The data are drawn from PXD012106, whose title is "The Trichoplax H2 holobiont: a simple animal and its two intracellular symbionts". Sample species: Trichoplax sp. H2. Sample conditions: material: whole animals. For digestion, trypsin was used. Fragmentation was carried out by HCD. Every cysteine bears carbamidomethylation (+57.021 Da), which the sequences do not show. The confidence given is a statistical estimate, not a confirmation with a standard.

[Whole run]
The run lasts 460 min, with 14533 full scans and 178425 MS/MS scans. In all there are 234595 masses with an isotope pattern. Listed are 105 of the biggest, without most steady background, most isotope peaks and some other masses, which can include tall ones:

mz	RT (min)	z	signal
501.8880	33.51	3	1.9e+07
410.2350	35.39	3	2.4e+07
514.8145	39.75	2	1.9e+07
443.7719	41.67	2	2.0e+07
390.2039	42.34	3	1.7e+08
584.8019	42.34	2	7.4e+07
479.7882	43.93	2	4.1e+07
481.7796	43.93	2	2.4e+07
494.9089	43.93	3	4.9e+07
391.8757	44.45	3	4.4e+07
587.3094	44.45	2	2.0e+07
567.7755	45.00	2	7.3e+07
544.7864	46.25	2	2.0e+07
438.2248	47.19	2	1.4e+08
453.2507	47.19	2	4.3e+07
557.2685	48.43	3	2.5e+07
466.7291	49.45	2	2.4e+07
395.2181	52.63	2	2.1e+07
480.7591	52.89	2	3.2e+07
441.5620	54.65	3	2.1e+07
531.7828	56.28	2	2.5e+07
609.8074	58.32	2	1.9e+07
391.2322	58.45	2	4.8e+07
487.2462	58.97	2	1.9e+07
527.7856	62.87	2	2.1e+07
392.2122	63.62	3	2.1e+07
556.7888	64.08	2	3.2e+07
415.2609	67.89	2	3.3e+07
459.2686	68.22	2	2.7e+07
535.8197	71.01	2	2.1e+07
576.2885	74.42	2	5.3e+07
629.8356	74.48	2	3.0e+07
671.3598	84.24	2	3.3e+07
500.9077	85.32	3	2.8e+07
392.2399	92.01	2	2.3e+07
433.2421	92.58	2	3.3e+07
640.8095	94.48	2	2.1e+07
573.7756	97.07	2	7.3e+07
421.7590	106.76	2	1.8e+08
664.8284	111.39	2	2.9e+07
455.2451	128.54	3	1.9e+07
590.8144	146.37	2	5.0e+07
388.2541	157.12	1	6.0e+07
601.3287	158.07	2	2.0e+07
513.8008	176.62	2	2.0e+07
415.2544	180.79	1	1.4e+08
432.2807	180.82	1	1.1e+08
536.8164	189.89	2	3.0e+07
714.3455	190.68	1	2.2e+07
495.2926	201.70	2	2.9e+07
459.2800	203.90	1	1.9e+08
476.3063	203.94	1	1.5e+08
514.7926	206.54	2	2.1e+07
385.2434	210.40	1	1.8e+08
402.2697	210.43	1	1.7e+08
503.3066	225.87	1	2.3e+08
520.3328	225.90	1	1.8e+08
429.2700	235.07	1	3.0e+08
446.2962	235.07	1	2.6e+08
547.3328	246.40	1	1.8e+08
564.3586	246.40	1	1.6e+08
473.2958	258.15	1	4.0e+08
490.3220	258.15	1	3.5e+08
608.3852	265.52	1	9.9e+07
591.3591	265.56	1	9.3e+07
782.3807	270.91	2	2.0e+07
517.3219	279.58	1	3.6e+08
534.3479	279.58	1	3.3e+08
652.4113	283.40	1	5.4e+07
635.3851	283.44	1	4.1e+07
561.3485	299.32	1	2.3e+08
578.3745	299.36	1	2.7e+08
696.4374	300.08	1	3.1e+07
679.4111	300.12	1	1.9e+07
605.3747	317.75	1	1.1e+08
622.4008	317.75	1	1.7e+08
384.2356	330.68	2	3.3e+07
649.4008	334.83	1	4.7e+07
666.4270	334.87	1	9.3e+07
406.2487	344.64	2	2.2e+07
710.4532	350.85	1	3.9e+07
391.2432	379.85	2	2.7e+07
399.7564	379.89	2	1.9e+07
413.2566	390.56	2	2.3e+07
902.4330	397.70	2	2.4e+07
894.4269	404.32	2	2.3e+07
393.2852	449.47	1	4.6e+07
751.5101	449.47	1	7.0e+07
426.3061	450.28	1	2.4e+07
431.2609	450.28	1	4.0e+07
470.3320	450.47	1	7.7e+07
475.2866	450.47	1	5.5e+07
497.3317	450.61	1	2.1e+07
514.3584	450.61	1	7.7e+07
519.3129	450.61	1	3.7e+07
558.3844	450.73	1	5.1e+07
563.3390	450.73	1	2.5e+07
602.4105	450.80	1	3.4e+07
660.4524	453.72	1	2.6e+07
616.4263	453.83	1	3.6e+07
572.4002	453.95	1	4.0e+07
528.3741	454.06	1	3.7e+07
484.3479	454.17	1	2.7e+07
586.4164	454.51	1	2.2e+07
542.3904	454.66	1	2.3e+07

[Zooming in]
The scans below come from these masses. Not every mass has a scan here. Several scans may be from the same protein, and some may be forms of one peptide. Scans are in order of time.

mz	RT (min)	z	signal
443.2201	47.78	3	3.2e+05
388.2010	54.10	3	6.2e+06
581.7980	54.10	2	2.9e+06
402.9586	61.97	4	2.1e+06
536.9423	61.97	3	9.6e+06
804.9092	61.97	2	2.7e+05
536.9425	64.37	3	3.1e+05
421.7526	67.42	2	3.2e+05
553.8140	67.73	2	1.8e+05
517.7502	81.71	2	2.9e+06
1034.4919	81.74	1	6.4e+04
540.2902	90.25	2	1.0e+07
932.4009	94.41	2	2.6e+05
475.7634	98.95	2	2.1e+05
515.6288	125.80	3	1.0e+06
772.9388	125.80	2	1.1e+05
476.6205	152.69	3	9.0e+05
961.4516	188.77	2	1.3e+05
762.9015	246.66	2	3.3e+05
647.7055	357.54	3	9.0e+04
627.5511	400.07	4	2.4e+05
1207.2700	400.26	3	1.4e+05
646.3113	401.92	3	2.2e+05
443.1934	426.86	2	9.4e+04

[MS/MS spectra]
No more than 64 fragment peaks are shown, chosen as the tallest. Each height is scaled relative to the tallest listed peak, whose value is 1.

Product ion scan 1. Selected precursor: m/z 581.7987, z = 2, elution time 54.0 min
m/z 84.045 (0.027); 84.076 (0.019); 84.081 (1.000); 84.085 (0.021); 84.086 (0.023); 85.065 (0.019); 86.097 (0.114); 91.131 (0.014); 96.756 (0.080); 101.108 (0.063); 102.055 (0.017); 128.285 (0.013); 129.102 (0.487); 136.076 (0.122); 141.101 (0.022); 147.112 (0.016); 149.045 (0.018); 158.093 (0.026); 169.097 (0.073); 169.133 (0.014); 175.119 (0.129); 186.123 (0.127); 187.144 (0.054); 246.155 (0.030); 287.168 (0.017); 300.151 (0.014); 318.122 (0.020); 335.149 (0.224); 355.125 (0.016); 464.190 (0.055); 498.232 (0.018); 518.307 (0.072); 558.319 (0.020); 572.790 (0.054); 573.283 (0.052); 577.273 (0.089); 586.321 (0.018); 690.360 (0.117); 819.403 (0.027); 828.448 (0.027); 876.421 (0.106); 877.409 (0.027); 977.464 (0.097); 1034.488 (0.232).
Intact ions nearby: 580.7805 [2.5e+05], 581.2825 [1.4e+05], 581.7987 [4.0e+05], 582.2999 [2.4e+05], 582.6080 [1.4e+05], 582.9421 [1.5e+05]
Shortlist: {"KGTGEILECR": "near certain"}
Peak identities: 84.045 E-18 immonium, 84.081 K-17 immonium, 86.097 L/I immonium, 101.108 a1, 102.055 E immonium, 158.093 y1-17, 169.097 b2-17, 175.119 y1, 186.123 b2, 287.168 b3, 318.122 y2-17, 335.149 y2, 464.190 y3, 572.790 p-18^2, 573.283 p-17^2, 577.273 y4, 586.321 b6, 690.360 y5, 819.403 y6, 828.448 b8, 876.421 y7, 977.464 y8, 1034.488 y9

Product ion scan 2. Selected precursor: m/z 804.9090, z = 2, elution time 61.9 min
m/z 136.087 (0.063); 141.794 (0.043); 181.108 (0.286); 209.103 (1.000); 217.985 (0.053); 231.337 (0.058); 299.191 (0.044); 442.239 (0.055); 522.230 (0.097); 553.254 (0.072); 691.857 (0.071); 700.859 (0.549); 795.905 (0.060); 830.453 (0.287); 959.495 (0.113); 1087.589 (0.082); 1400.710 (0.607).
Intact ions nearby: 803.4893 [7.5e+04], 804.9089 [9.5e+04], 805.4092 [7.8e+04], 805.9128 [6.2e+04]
Shortlist: {"HAPTDKEPNPALYR": "very likely"}
Peak identities: 181.108 a2, 209.103 b2, 522.230 b5, 691.857 y12-18^2, 700.859 y12^2, 795.905 p-18^2, 830.453 y7, 959.495 y8, 1087.589 y9, 1400.710 y12

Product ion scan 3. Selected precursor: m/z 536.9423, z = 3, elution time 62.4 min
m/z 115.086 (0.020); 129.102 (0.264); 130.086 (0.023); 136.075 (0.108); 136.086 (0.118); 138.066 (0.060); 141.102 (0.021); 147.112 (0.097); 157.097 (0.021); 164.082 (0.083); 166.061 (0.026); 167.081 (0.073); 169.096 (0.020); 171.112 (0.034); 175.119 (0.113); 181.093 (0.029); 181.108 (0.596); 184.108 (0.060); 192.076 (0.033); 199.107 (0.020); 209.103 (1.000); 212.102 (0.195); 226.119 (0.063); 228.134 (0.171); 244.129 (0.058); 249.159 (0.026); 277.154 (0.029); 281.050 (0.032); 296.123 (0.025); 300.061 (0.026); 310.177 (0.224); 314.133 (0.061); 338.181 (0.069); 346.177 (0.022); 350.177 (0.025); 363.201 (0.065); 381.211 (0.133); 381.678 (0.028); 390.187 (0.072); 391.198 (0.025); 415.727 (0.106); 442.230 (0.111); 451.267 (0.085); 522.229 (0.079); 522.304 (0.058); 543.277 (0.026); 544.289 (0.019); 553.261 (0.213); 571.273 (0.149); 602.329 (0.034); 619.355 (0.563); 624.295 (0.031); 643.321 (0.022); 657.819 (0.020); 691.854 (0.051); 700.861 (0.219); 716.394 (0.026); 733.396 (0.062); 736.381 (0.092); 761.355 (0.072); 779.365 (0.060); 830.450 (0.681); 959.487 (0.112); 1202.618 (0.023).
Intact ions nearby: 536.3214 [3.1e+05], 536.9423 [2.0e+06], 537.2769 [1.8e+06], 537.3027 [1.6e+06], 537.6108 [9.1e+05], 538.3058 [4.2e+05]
Same neutral mass as scan 2, at another charge. Recurring here: that scan's b2, b5, y7, y8 and y12^2.
Shortlist: {"HAPTDKEPNPALYR": "near certain"}
Peak identities: 136.075 Y immonium, 141.102 int AP-28, 169.096 int AP, 171.112 int PT-28, 175.119 y1, 181.108 a2, 184.108 int PN-28, 199.107 int PT, 209.103 b2, 212.102 int PN, 244.129 int DK, 249.159 int LY-28, 277.154 int LY, 296.123 int PTD-18, 310.177 y5^2, 314.133 int PTD, 338.181 y2, 381.678 b7-17^2, 390.187 b7^2, 415.727 y7^2, 442.230 int PTDK, 451.267 y3, 522.229 b5, 522.304 y4, 544.289 y9^2, 571.273 b11-17^2, 602.329 y5-17, 619.355 y5, 643.321 y11-18^2, 691.854 y12-18^2, 700.861 y12^2, 733.396 y6, 736.381 y13^2, 761.355 b7-18, 779.365 b7, 830.450 y7, 959.487 y8, 1202.618 y10

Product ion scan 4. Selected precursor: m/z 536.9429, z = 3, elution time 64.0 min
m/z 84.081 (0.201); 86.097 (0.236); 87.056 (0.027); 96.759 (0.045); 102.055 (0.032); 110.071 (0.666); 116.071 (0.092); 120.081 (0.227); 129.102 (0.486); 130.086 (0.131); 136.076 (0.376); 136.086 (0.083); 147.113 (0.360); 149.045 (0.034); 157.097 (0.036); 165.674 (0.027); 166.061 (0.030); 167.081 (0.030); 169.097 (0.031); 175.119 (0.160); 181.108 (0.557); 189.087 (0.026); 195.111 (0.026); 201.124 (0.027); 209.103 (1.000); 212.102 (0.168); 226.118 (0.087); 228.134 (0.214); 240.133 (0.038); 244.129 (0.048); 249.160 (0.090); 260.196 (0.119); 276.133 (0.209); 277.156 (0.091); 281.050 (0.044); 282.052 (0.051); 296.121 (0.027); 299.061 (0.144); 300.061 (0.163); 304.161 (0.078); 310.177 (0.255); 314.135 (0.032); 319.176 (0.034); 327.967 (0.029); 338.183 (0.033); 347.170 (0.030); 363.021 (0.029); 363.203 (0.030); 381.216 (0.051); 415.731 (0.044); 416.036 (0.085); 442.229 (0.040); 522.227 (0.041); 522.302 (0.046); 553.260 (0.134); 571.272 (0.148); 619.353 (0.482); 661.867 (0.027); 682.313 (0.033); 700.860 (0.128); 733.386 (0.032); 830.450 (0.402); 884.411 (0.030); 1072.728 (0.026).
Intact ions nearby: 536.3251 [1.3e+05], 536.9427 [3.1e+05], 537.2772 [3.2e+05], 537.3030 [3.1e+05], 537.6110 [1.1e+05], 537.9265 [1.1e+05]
The same precursor as scan 3, but 2 min later. The peaks in common include scan 3's y2, y4, y5, y5^2, y6, y7, y7^2 and y12^2.
Shortlist: {"HAPTDKEPNPALYR": "near certain"}
Peak identities: 84.081 K-17 immonium, 86.097 L/I immonium, 87.056 N immonium, 102.055 E immonium, 110.071 H immonium, 136.076 Y immonium, 169.097 int AP, 175.119 y1, 181.108 a2, 209.103 b2, 212.102 int PN, 244.129 int DK, 249.160 int LY-28, 277.156 int LY, 296.121 int PTD-18, 310.177 y5^2, 314.135 int PTD, 338.183 y2, 415.731 y7^2, 442.229 int PTDK, 522.227 b5, 522.302 y4, 571.272 b11-17^2, 619.353 y5, 700.860 y12^2, 733.386 y6, 830.450 y7

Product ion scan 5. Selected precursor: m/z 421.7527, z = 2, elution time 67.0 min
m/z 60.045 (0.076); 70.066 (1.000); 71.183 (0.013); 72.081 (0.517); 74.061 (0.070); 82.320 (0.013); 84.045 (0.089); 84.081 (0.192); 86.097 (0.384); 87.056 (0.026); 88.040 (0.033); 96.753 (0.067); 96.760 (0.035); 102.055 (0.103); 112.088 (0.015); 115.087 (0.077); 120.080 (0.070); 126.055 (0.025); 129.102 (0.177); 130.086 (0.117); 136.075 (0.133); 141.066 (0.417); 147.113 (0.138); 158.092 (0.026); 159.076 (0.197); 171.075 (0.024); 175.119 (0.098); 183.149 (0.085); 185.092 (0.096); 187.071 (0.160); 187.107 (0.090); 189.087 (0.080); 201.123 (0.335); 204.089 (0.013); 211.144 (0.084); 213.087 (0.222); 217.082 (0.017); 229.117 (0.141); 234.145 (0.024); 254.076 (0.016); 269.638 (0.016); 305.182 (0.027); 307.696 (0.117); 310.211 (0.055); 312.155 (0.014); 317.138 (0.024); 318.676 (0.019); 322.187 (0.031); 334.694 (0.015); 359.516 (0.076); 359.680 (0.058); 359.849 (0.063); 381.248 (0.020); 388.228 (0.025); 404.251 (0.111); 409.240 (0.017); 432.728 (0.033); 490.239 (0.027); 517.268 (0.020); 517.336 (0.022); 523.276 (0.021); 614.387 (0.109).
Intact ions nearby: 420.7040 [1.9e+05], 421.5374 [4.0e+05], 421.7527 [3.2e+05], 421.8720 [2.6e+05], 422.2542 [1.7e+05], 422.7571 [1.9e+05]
Shortlist: {"VEPIVASK": "near certain"}
Peak identities: 60.045 S immonium, 70.066 P immonium, 72.081 V immonium, 84.045 E-18 immonium, 84.081 K-17 immonium, 86.097 L/I immonium, 102.055 E immonium, 129.102 y1-18, 130.086 y1-17, 141.066 int AS-18, 147.113 y1, 159.076 int AS, 183.149 int PI-28, 201.123 a2, 211.144 int PI, 229.117 b2, 234.145 y2, 305.182 y3, 307.696 y6^2, 310.211 int PIV, 381.248 int PIVA, 404.251 y4, 517.336 y5, 614.387 y6

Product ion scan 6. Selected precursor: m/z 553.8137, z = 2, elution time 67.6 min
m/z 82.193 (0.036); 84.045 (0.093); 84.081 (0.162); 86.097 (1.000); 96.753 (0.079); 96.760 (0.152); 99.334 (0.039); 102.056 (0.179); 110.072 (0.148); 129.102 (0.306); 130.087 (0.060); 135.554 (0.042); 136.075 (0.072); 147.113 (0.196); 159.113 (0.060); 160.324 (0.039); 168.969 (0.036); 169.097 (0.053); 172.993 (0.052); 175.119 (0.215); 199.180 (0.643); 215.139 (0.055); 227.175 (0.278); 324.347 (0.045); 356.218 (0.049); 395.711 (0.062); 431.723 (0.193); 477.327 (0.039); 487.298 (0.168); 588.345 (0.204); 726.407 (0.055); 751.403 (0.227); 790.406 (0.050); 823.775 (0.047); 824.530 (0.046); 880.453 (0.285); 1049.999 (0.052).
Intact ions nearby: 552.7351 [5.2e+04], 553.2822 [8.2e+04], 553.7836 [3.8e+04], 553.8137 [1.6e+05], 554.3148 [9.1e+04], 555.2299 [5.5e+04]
Shortlist: {"LLEYTPSKR": "near certain"}
Peak identities: 84.045 E-18 immonium, 84.081 K-17 immonium, 86.097 L/I immonium, 102.056 E immonium, 136.075 Y immonium, 175.119 y1, 199.180 a2, 227.175 b2, 356.218 b3, 431.723 y7-18^2, 487.298 y4, 588.345 y5, 751.403 y6, 880.453 y7

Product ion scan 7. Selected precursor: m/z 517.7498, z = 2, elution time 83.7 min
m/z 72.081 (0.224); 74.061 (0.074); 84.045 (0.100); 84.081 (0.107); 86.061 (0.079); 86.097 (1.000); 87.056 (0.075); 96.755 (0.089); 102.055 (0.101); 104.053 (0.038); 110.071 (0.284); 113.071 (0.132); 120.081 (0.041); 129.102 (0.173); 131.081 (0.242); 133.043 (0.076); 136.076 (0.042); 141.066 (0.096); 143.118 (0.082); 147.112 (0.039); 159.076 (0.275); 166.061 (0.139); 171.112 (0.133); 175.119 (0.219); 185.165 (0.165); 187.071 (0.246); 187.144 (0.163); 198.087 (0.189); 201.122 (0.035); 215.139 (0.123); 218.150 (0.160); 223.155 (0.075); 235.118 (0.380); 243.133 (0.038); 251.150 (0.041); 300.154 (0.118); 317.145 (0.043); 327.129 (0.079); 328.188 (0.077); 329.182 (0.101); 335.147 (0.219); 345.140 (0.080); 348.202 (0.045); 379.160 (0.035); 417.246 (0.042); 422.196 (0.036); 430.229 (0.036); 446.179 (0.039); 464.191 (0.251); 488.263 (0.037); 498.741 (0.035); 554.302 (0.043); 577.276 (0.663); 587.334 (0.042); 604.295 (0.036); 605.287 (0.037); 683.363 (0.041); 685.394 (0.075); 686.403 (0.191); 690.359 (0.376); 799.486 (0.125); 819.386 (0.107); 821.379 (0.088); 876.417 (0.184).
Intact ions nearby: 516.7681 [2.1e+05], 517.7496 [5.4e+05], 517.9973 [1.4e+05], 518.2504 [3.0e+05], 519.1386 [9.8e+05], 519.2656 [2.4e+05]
Against scan 1, the neutral mass is about 128.10 Da lighter. Recurring here: scan 1's y1, y2, y3, y4, y5 and y7. Shifted by that mass: that scan's b3 to 159.076 (b2 here).
Shortlist: {"GTGEILECR": "near certain"}
Peak identities: 74.061 T immonium, 84.045 E-18 immonium, 86.097 L/I immonium, 102.055 E immonium, 131.081 a2, 133.043 C(cam) immonium, 141.066 b2-18, 159.076 b2, 175.119 y1, 187.071 int GE, 198.087 b3-18, 215.139 int EI-28, 243.133 int EI, 300.154 int GEI, 317.145 a4, 327.129 b4-18, 335.147 y2, 345.140 b4, 446.179 y3-18, 464.191 y3, 577.276 y4, 690.359 y5, 876.417 y7

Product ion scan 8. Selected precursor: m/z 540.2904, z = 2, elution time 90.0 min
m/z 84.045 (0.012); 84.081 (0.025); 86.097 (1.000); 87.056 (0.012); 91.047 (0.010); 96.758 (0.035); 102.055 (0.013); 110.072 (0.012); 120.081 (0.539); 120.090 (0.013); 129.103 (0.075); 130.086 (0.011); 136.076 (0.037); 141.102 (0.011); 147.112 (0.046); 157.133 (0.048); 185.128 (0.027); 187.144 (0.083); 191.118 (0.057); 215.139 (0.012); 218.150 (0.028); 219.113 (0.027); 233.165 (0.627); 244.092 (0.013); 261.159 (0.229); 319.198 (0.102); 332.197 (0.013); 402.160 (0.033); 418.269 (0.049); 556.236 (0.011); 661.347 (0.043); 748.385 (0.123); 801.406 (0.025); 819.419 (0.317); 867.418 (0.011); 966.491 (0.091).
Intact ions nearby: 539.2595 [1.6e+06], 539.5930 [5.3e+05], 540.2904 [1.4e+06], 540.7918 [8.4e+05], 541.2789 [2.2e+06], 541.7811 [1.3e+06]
Shortlist: {"IFASNEVTAK": "near certain"}
Peak identities: 84.045 E-18 immonium, 84.081 K-17 immonium, 86.097 L/I immonium, 87.056 N immonium, 102.055 E immonium, 120.081 F immonium, 129.103 y1-18, 130.086 y1-17, 147.112 y1, 191.118 int FA-28, 218.150 y2, 219.113 int FA, 233.165 a2, 244.092 int NE, 261.159 b2, 319.198 y3, 332.197 b3, 402.160 int ASNE, 418.269 y4, 661.347 y6, 748.385 y7, 801.406 y8-18, 819.419 y8, 966.491 y9

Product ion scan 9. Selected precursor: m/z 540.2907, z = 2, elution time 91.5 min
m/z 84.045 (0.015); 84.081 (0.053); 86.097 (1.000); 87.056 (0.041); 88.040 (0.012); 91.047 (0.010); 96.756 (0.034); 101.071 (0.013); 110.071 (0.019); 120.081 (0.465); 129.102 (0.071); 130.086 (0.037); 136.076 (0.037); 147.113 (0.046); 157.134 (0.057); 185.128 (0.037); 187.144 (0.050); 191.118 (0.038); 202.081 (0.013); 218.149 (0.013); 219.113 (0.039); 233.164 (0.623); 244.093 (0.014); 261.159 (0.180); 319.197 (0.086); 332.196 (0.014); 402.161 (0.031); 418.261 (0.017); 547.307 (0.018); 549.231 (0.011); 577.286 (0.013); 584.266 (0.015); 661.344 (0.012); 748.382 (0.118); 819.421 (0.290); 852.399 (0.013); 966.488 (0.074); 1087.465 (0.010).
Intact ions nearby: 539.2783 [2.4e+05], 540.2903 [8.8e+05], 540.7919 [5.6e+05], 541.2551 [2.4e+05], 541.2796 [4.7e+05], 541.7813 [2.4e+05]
Same precursor as scan 8, but 2 min later. Recurring here: scan 8's y1, y2, y3, y4, y6, y7, y8 and y9.
Shortlist: {"IFASNEVTAK": "near certain"}
Peak identities: 84.045 E-18 immonium, 84.081 K-17 immonium, 86.097 L/I immonium, 87.056 N immonium, 120.081 F immonium, 129.102 y1-18, 130.086 y1-17, 147.113 y1, 191.118 int FA-28, 202.081 int SN, 218.149 y2, 219.113 int FA, 233.164 a2, 244.093 int NE, 261.159 b2, 319.197 y3, 332.196 b3, 402.161 int ASNE, 418.261 y4, 547.307 y5, 661.344 y6, 748.382 y7, 819.421 y8, 966.488 y9

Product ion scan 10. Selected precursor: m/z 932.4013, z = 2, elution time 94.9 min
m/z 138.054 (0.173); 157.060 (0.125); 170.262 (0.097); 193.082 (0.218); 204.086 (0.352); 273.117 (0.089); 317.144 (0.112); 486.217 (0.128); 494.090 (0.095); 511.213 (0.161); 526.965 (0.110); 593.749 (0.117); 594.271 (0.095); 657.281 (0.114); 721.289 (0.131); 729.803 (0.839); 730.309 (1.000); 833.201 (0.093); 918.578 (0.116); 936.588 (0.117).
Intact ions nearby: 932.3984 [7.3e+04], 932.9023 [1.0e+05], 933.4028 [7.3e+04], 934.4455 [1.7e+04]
Shortlist: {"TDGPSAGASNDNVSNAAAASS": "toss-up"}
Peak identities: 193.082 y2, 317.144 y4-18, 511.213 b6-18, 657.281 b8

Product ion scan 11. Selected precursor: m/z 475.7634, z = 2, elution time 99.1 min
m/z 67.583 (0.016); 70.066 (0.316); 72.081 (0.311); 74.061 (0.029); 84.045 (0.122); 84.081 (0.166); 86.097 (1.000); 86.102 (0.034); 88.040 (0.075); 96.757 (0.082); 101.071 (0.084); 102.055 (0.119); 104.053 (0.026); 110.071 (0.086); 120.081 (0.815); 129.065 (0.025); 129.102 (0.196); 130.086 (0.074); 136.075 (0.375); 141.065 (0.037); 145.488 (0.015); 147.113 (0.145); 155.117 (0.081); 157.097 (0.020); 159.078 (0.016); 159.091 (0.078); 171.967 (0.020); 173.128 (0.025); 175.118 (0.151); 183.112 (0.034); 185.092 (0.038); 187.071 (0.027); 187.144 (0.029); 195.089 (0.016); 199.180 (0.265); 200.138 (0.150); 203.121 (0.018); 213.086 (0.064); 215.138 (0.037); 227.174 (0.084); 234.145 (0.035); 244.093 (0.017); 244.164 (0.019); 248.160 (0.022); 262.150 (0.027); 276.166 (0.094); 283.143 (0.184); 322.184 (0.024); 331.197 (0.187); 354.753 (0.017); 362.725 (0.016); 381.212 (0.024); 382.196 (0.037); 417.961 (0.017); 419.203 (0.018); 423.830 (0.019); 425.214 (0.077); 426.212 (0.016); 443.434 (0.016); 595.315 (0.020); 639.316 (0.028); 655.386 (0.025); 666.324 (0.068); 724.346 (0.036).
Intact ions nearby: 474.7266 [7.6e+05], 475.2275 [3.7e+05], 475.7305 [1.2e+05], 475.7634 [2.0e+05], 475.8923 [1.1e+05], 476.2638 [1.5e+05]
Compared with scan 6, this peptide measures about 156.10 Da lighter. Recurring here: that scan's b2. Shifted by that mass: that scan's y4 to 331.197 (y3 here), y6 to 595.315 (y5 here), y7 to 724.346 (y6 here).
Shortlist: {"LLEYTPSK": "toss-up"}
Peak identities: 70.066 P immonium, 74.061 T immonium, 84.045 E-18 immonium, 84.081 K-17 immonium, 86.097 L/I immonium, 102.055 E immonium, 129.102 y1-18, 130.086 y1-17, 136.075 Y immonium, 147.113 y1, 199.180 a2, 227.174 b2, 234.145 y2, 331.197 y3, 595.315 y5, 724.346 y6

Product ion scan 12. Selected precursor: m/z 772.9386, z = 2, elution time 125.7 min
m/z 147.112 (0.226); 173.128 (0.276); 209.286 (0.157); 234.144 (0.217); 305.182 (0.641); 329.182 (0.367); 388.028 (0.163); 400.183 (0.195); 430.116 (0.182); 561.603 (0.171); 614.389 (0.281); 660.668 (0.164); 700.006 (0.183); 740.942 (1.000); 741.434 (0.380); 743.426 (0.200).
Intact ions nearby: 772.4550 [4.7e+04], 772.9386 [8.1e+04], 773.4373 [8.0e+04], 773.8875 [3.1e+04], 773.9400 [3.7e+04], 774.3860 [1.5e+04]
Relative to scan 5, the neutral mass is about 702.37 Da heavier. Shared peaks include that scan's y1, y2, y3 and y6.
Shortlist: {"SIQVM[+15.9949]KVEPIVASK": "very likely"}
Peak identities: 147.112 y1, 173.128 a2, 234.144 y2, 305.182 y3, 329.182 b3, 614.389 y6, 740.942 p-64^2, 743.426 y7

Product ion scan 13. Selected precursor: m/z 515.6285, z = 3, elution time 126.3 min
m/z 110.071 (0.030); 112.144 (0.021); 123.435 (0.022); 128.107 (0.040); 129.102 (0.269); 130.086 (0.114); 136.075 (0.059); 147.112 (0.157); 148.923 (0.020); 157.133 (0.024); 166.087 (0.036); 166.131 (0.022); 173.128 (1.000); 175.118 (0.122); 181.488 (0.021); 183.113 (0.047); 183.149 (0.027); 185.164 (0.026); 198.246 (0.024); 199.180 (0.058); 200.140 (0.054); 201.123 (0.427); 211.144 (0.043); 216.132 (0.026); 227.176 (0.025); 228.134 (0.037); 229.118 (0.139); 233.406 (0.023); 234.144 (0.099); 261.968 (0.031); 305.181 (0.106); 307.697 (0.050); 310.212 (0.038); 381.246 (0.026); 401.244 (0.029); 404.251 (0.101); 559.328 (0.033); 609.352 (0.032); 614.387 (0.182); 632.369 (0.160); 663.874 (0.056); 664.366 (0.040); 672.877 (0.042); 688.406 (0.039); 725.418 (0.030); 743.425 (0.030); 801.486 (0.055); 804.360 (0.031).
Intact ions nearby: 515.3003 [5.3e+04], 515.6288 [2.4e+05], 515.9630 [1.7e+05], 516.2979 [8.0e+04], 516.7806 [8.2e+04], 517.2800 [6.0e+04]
The same neutral mass as scan 12, in a different charge state. Recurring here: scan 12's y1, y2, y3, y6 and y7.
Shortlist: {"SIQVM[+15.9949]KVEPIVASK": "near certain"}
Peak identities: 129.102 y1-18, 130.086 y1-17, 147.112 y1, 173.128 a2, 183.113 b2-18, 183.149 int PI-28, 200.140 int QV-28, 201.123 b2, 211.144 int PI, 216.132 y2-18, 228.134 int QV, 229.118 int VE, 234.144 y2, 305.181 y3, 307.697 y6^2, 310.212 int PIV, 381.246 int PIVA, 404.251 y4, 614.387 y6, 663.874 y12-18^2, 664.366 y12-17^2, 672.877 y12^2, 725.418 y7-18, 743.425 y7

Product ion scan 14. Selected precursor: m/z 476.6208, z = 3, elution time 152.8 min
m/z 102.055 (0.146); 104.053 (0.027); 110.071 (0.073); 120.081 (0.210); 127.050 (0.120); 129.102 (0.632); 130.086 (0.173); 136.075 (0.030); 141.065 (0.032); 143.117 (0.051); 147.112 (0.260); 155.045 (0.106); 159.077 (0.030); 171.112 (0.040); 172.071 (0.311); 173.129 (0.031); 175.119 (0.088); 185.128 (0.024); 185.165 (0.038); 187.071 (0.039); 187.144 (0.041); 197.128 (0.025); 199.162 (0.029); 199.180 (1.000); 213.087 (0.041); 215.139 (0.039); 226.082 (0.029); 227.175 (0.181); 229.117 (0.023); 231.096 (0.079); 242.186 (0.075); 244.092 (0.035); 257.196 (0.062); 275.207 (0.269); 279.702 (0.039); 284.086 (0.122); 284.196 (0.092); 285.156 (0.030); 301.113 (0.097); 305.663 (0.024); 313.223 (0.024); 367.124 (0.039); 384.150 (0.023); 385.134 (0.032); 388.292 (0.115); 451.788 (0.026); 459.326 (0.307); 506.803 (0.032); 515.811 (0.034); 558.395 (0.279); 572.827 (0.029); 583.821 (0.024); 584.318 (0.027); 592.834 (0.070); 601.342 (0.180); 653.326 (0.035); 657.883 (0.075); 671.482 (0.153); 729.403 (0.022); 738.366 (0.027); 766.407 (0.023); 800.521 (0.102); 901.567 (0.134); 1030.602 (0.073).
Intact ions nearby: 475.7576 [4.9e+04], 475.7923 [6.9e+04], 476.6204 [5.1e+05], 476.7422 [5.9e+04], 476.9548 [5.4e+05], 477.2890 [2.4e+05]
Shortlist: {"LLGNETEIVAIKK": "near certain"}
Peak identities: 102.055 E immonium, 129.102 y1-18, 130.086 y1-17, 143.117 int LG-28, 147.112 y1, 171.112 int LG, 172.071 int GN, 185.128 int AI, 199.180 a2, 213.087 int ET-18, 226.082 int NE-18, 227.175 b2, 231.096 int ET, 242.186 int IK, 244.092 int NE, 257.196 y2-18, 275.207 y2, 279.702 y5^2, 284.196 b3, 285.156 int LGN, 301.113 int GNE, 313.223 int AIK, 388.292 y3, 459.326 y4, 506.803 y9-18^2, 515.811 y9^2, 558.395 y5, 572.827 y10^2, 592.834 y11-17^2, 601.342 y11^2, 657.883 y12^2, 671.482 y6, 800.521 y7, 901.567 y8, 1030.602 y9

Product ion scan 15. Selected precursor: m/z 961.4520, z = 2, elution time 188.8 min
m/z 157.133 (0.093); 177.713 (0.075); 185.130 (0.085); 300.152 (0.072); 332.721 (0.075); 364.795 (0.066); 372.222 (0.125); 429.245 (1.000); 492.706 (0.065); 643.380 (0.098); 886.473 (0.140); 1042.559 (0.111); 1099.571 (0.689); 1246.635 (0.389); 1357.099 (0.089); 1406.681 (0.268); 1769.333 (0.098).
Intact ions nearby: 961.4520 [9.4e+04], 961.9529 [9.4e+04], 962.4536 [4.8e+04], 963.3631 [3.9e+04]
Shortlist: {"IADDTCFGGVENTIGPQK": "near certain"}
Peak identities: 157.133 a2, 185.130 b2, 300.152 b3, 372.222 y3, 429.245 y4, 643.380 y6, 886.473 y8, 1042.559 y10, 1099.571 y11, 1246.635 y12, 1406.681 y13

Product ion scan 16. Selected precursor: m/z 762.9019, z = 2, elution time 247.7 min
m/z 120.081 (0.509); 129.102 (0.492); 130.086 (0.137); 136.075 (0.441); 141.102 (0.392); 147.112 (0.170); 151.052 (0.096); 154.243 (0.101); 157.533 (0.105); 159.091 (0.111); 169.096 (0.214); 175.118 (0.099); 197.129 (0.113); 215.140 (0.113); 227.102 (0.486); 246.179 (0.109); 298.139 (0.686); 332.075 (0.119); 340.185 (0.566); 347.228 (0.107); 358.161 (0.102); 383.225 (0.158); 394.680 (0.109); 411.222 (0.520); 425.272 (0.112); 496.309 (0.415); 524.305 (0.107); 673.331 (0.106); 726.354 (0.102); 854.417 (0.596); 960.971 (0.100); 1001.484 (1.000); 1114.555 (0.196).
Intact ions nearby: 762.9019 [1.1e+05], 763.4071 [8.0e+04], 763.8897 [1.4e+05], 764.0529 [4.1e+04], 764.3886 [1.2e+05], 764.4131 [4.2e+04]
Shortlist: {"APELIFGATDYTVK": "near certain"}
Peak identities: 120.081 F immonium, 129.102 y1-18, 130.086 y1-17, 136.075 Y immonium, 141.102 a2, 147.112 y1, 169.096 b2, 227.102 int PE, 246.179 y2, 298.139 b3, 340.185 int PEL, 347.228 y3, 383.225 a4, 411.222 b4, 496.309 a5, 524.305 b5, 726.354 y6, 854.417 y8, 1001.484 y9

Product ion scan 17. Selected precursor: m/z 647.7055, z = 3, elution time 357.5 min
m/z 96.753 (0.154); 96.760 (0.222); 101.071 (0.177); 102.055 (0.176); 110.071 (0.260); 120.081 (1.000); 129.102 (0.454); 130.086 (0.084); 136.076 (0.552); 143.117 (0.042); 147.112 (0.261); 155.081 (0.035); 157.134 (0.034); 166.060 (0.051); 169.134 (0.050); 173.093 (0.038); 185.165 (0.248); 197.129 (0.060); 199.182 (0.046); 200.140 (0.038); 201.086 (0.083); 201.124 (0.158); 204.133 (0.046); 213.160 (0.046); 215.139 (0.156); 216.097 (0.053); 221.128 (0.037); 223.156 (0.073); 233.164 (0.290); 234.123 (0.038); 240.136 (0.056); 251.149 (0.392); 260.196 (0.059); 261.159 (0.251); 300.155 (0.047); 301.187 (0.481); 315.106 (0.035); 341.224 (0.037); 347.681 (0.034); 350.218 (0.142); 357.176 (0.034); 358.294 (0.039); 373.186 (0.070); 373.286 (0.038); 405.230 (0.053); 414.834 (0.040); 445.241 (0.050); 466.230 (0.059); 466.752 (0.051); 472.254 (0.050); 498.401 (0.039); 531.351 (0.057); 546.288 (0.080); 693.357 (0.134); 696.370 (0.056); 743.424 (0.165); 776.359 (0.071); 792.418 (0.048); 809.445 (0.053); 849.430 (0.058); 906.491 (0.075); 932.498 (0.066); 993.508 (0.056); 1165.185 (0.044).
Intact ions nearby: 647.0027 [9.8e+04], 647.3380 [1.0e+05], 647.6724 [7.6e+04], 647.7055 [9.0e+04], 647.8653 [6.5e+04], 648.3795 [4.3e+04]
Shortlist: {"DIKPQNLLLYPDTGLLK": "near certain"}
Peak identities: 101.071 Q immonium, 129.102 y1-18, 130.086 y1-17, 136.076 Y immonium, 147.112 y1, 201.124 a2, 260.196 y2, 373.286 y3, 405.230 b7^2, 445.241 y8-17^2, 531.351 y5, 696.370 b6, 743.424 y7, 792.418 b7-17, 809.445 b7, 906.491 y8

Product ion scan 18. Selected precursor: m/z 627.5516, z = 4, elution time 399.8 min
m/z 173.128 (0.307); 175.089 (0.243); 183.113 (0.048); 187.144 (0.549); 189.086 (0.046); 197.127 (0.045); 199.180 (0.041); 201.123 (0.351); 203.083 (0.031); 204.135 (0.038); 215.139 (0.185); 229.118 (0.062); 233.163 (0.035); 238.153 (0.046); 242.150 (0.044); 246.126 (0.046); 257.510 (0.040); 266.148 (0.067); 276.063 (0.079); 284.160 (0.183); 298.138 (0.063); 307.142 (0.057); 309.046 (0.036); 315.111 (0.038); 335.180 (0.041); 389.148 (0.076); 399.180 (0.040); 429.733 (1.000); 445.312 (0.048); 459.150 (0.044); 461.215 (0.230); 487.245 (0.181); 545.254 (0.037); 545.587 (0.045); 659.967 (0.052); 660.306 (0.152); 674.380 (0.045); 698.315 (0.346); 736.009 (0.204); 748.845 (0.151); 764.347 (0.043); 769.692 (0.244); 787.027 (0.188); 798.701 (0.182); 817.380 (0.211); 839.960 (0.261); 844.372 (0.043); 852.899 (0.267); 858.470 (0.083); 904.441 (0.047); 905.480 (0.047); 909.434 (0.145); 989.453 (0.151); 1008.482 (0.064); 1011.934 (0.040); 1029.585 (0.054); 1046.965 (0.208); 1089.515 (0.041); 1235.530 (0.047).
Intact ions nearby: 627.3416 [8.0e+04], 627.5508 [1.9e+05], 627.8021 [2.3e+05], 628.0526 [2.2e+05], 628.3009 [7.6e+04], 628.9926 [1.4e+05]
Shortlist: {"LSTLDCLAHNFFDDLRQPGCK": "near certain"}
Peak identities: 173.128 a2, 183.113 b2-18, 187.144 int TL-28, 189.086 int ST, 197.127 int TL-18, 201.123 b2, 215.139 int TL, 229.118 int LD, 276.063 int DC, 284.160 b3-18, 307.142 y2, 315.111 int PGC, 389.148 int LDC, 429.733 y7^2, 461.215 y4, 487.245 y8^2, 545.254 y13^3, 545.587 y13^3+i, 659.967 y16^3, 698.315 y17^3, 736.009 y18^3, 748.845 y12^2, 769.692 y19^3, 798.701 y20^3, 817.380 y13^2, 844.372 y14-17^2, 852.899 y14^2, 858.470 y7, 909.434 y15^2, 989.453 y16^2, 1046.965 y17^2

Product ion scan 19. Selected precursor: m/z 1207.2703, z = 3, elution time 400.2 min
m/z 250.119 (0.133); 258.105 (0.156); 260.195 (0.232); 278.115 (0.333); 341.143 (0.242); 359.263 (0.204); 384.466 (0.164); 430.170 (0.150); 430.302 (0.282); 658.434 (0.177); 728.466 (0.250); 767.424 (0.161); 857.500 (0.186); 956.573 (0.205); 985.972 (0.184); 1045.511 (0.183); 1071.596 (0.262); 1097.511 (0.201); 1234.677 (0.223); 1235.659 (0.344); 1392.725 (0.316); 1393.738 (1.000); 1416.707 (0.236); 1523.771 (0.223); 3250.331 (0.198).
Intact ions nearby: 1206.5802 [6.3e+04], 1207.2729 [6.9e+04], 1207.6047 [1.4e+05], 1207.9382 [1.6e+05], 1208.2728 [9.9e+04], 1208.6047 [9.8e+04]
Shortlist: {"YNPENLTVLHAYVEQQAQEGTYDVEANLAVLK": "very likely"}
Peak identities: 250.119 a2, 258.105 int EQ, 260.195 y2, 278.115 b2, 341.143 int NPE, 359.263 y3, 430.302 y4, 728.466 y7, 857.500 y8, 956.573 y9, 985.972 b17^2, 1071.596 y10, 1234.677 y11, 1392.725 y13

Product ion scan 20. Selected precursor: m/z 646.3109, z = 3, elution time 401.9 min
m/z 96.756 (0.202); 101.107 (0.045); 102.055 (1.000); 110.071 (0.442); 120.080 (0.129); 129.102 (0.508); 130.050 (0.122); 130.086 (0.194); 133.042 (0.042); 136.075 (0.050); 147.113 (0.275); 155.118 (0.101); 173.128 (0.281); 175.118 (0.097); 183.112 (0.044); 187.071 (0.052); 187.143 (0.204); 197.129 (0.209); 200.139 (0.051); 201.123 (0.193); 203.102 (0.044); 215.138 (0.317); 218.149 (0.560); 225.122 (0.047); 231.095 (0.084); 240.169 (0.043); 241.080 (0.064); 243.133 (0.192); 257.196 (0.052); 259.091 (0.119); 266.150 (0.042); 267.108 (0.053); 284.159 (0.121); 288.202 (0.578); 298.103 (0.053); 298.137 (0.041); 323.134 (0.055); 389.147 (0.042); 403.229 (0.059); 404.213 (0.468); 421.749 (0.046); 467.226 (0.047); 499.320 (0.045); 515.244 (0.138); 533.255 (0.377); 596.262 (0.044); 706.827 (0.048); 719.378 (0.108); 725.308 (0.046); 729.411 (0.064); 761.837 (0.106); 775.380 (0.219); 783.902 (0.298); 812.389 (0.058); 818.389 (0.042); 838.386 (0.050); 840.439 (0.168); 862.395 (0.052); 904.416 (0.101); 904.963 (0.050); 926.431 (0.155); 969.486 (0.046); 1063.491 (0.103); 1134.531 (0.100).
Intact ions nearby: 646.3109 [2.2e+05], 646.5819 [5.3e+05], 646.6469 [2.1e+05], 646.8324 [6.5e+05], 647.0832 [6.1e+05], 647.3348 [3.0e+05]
Compared with scan 18, this peptide measures about 570.27 Da lighter. The peaks in common include scan 18's b2. Shifted by that mass, divided by the ion's charge: that scan's y7 to 288.202 (y2 here), y17^2 to 761.837 (y12^2 here).
Shortlist: {"LSTLDCLAHNFFDDLR": "near certain"}
Peak identities: 110.071 H immonium, 120.080 F immonium, 133.042 C(cam) immonium, 173.128 a2, 175.118 y1, 183.112 b2-18, 201.123 b2, 284.159 b3-18, 288.202 y2, 389.147 int LDC, 403.229 y3, 761.837 y12^2, 812.389 y6, 818.389 y13^2, 926.431 y7, 1063.491 y8, 1134.531 y9

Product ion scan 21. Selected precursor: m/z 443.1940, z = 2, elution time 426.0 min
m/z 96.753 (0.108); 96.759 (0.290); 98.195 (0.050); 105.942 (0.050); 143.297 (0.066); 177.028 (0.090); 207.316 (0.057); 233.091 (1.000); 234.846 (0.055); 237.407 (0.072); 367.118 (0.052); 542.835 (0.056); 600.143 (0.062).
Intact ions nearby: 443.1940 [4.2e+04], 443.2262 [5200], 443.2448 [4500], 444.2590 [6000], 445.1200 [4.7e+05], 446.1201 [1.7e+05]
Shortlist: no confident match

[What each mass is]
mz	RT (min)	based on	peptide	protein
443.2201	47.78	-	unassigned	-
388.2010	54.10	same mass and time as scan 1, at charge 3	KGTGEILECR	60S ribosomal protein L18a (B3RIM5)
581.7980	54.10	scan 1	KGTGEILECR	60S ribosomal protein L18a (B3RIM5)
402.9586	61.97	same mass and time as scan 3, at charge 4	HAPTDKEPNPALYR	60S ribosomal protein L18a (B3RIM5)
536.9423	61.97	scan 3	HAPTDKEPNPALYR	60S ribosomal protein L18a (B3RIM5)
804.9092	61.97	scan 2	HAPTDKEPNPALYR	60S ribosomal protein L18a (B3RIM5)
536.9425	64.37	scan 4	HAPTDKEPNPALYR	60S ribosomal protein L18a (B3RIM5)
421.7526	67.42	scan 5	VEPIVASK	60S ribosomal protein L18a (B3RIM5)
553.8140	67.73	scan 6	LLEYTPSKR	Protein kinase domain-containing protein (B3RTU3)
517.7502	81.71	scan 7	GTGEILECR	60S ribosomal protein L18a (B3RIM5)
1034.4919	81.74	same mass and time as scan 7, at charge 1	GTGEILECR	60S ribosomal protein L18a (B3RIM5)
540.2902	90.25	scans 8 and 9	IFASNEVTAK	60S ribosomal protein L18a (B3RIM5)
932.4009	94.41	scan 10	TDGPSAGASNDNVSNAAAASS (uncertain)	Protein kinase domain-containing protein (B3RTU3), if the peptide is right
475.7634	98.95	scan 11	LLEYTPSK (uncertain)	Protein kinase domain-containing protein (B3RTU3), if the peptide is right
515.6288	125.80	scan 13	SIQVM[+15.9949]KVEPIVASK	60S ribosomal protein L18a (B3RIM5)
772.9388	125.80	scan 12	SIQVM[+15.9949]KVEPIVASK	60S ribosomal protein L18a (B3RIM5)
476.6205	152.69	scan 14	LLGNETEIVAIKK	Protein kinase domain-containing protein (B3RTU3)
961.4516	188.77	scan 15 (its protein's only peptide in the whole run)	IADDTCFGGVENTIGPQK	VPS10 domain-containing protein (B3SCV0) (rests on one peptide)
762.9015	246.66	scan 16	APELIFGATDYTVK	Protein kinase domain-containing protein (B3RTU3)
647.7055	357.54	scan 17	DIKPQNLLLYPDTGLLK	Protein kinase domain-containing protein (B3RTU3)
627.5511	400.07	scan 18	LSTLDCLAHNFFDDLRQPGCK	Protein kinase domain-containing protein (B3RTU3)
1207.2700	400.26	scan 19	YNPENLTVLHAYVEQQAQEGTYDVEANLAVLK	Eukaryotic translation initiation factor 3 subunit K (B3SCB7)
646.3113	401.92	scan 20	LSTLDCLAHNFFDDLR	Protein kinase domain-containing protein (B3RTU3)
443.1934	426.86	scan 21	unassigned	-

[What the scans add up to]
- Scans 1, 2, 3, 4, 5, 7, 8, 9, 12 and 13: 6 peptides of 60S ribosomal protein L18a (TRIADDRAFT_63193, B3RIM5, Trichoplax adhaerens). These scans cover residues 15-28, 31-40, 55-64 and 122-135 of its 175 residues.
- Scans 6, 14, 16, 17, 18 and 20: 6 peptides of Protein kinase domain-containing protein (TRIADDRAFT_56049, B3RTU3, Trichoplax adhaerens). These scans cover residues 75-87, 182-198, 225-238 and 321-350 of its 408 residues. Scans 10 and 11 may belong here too.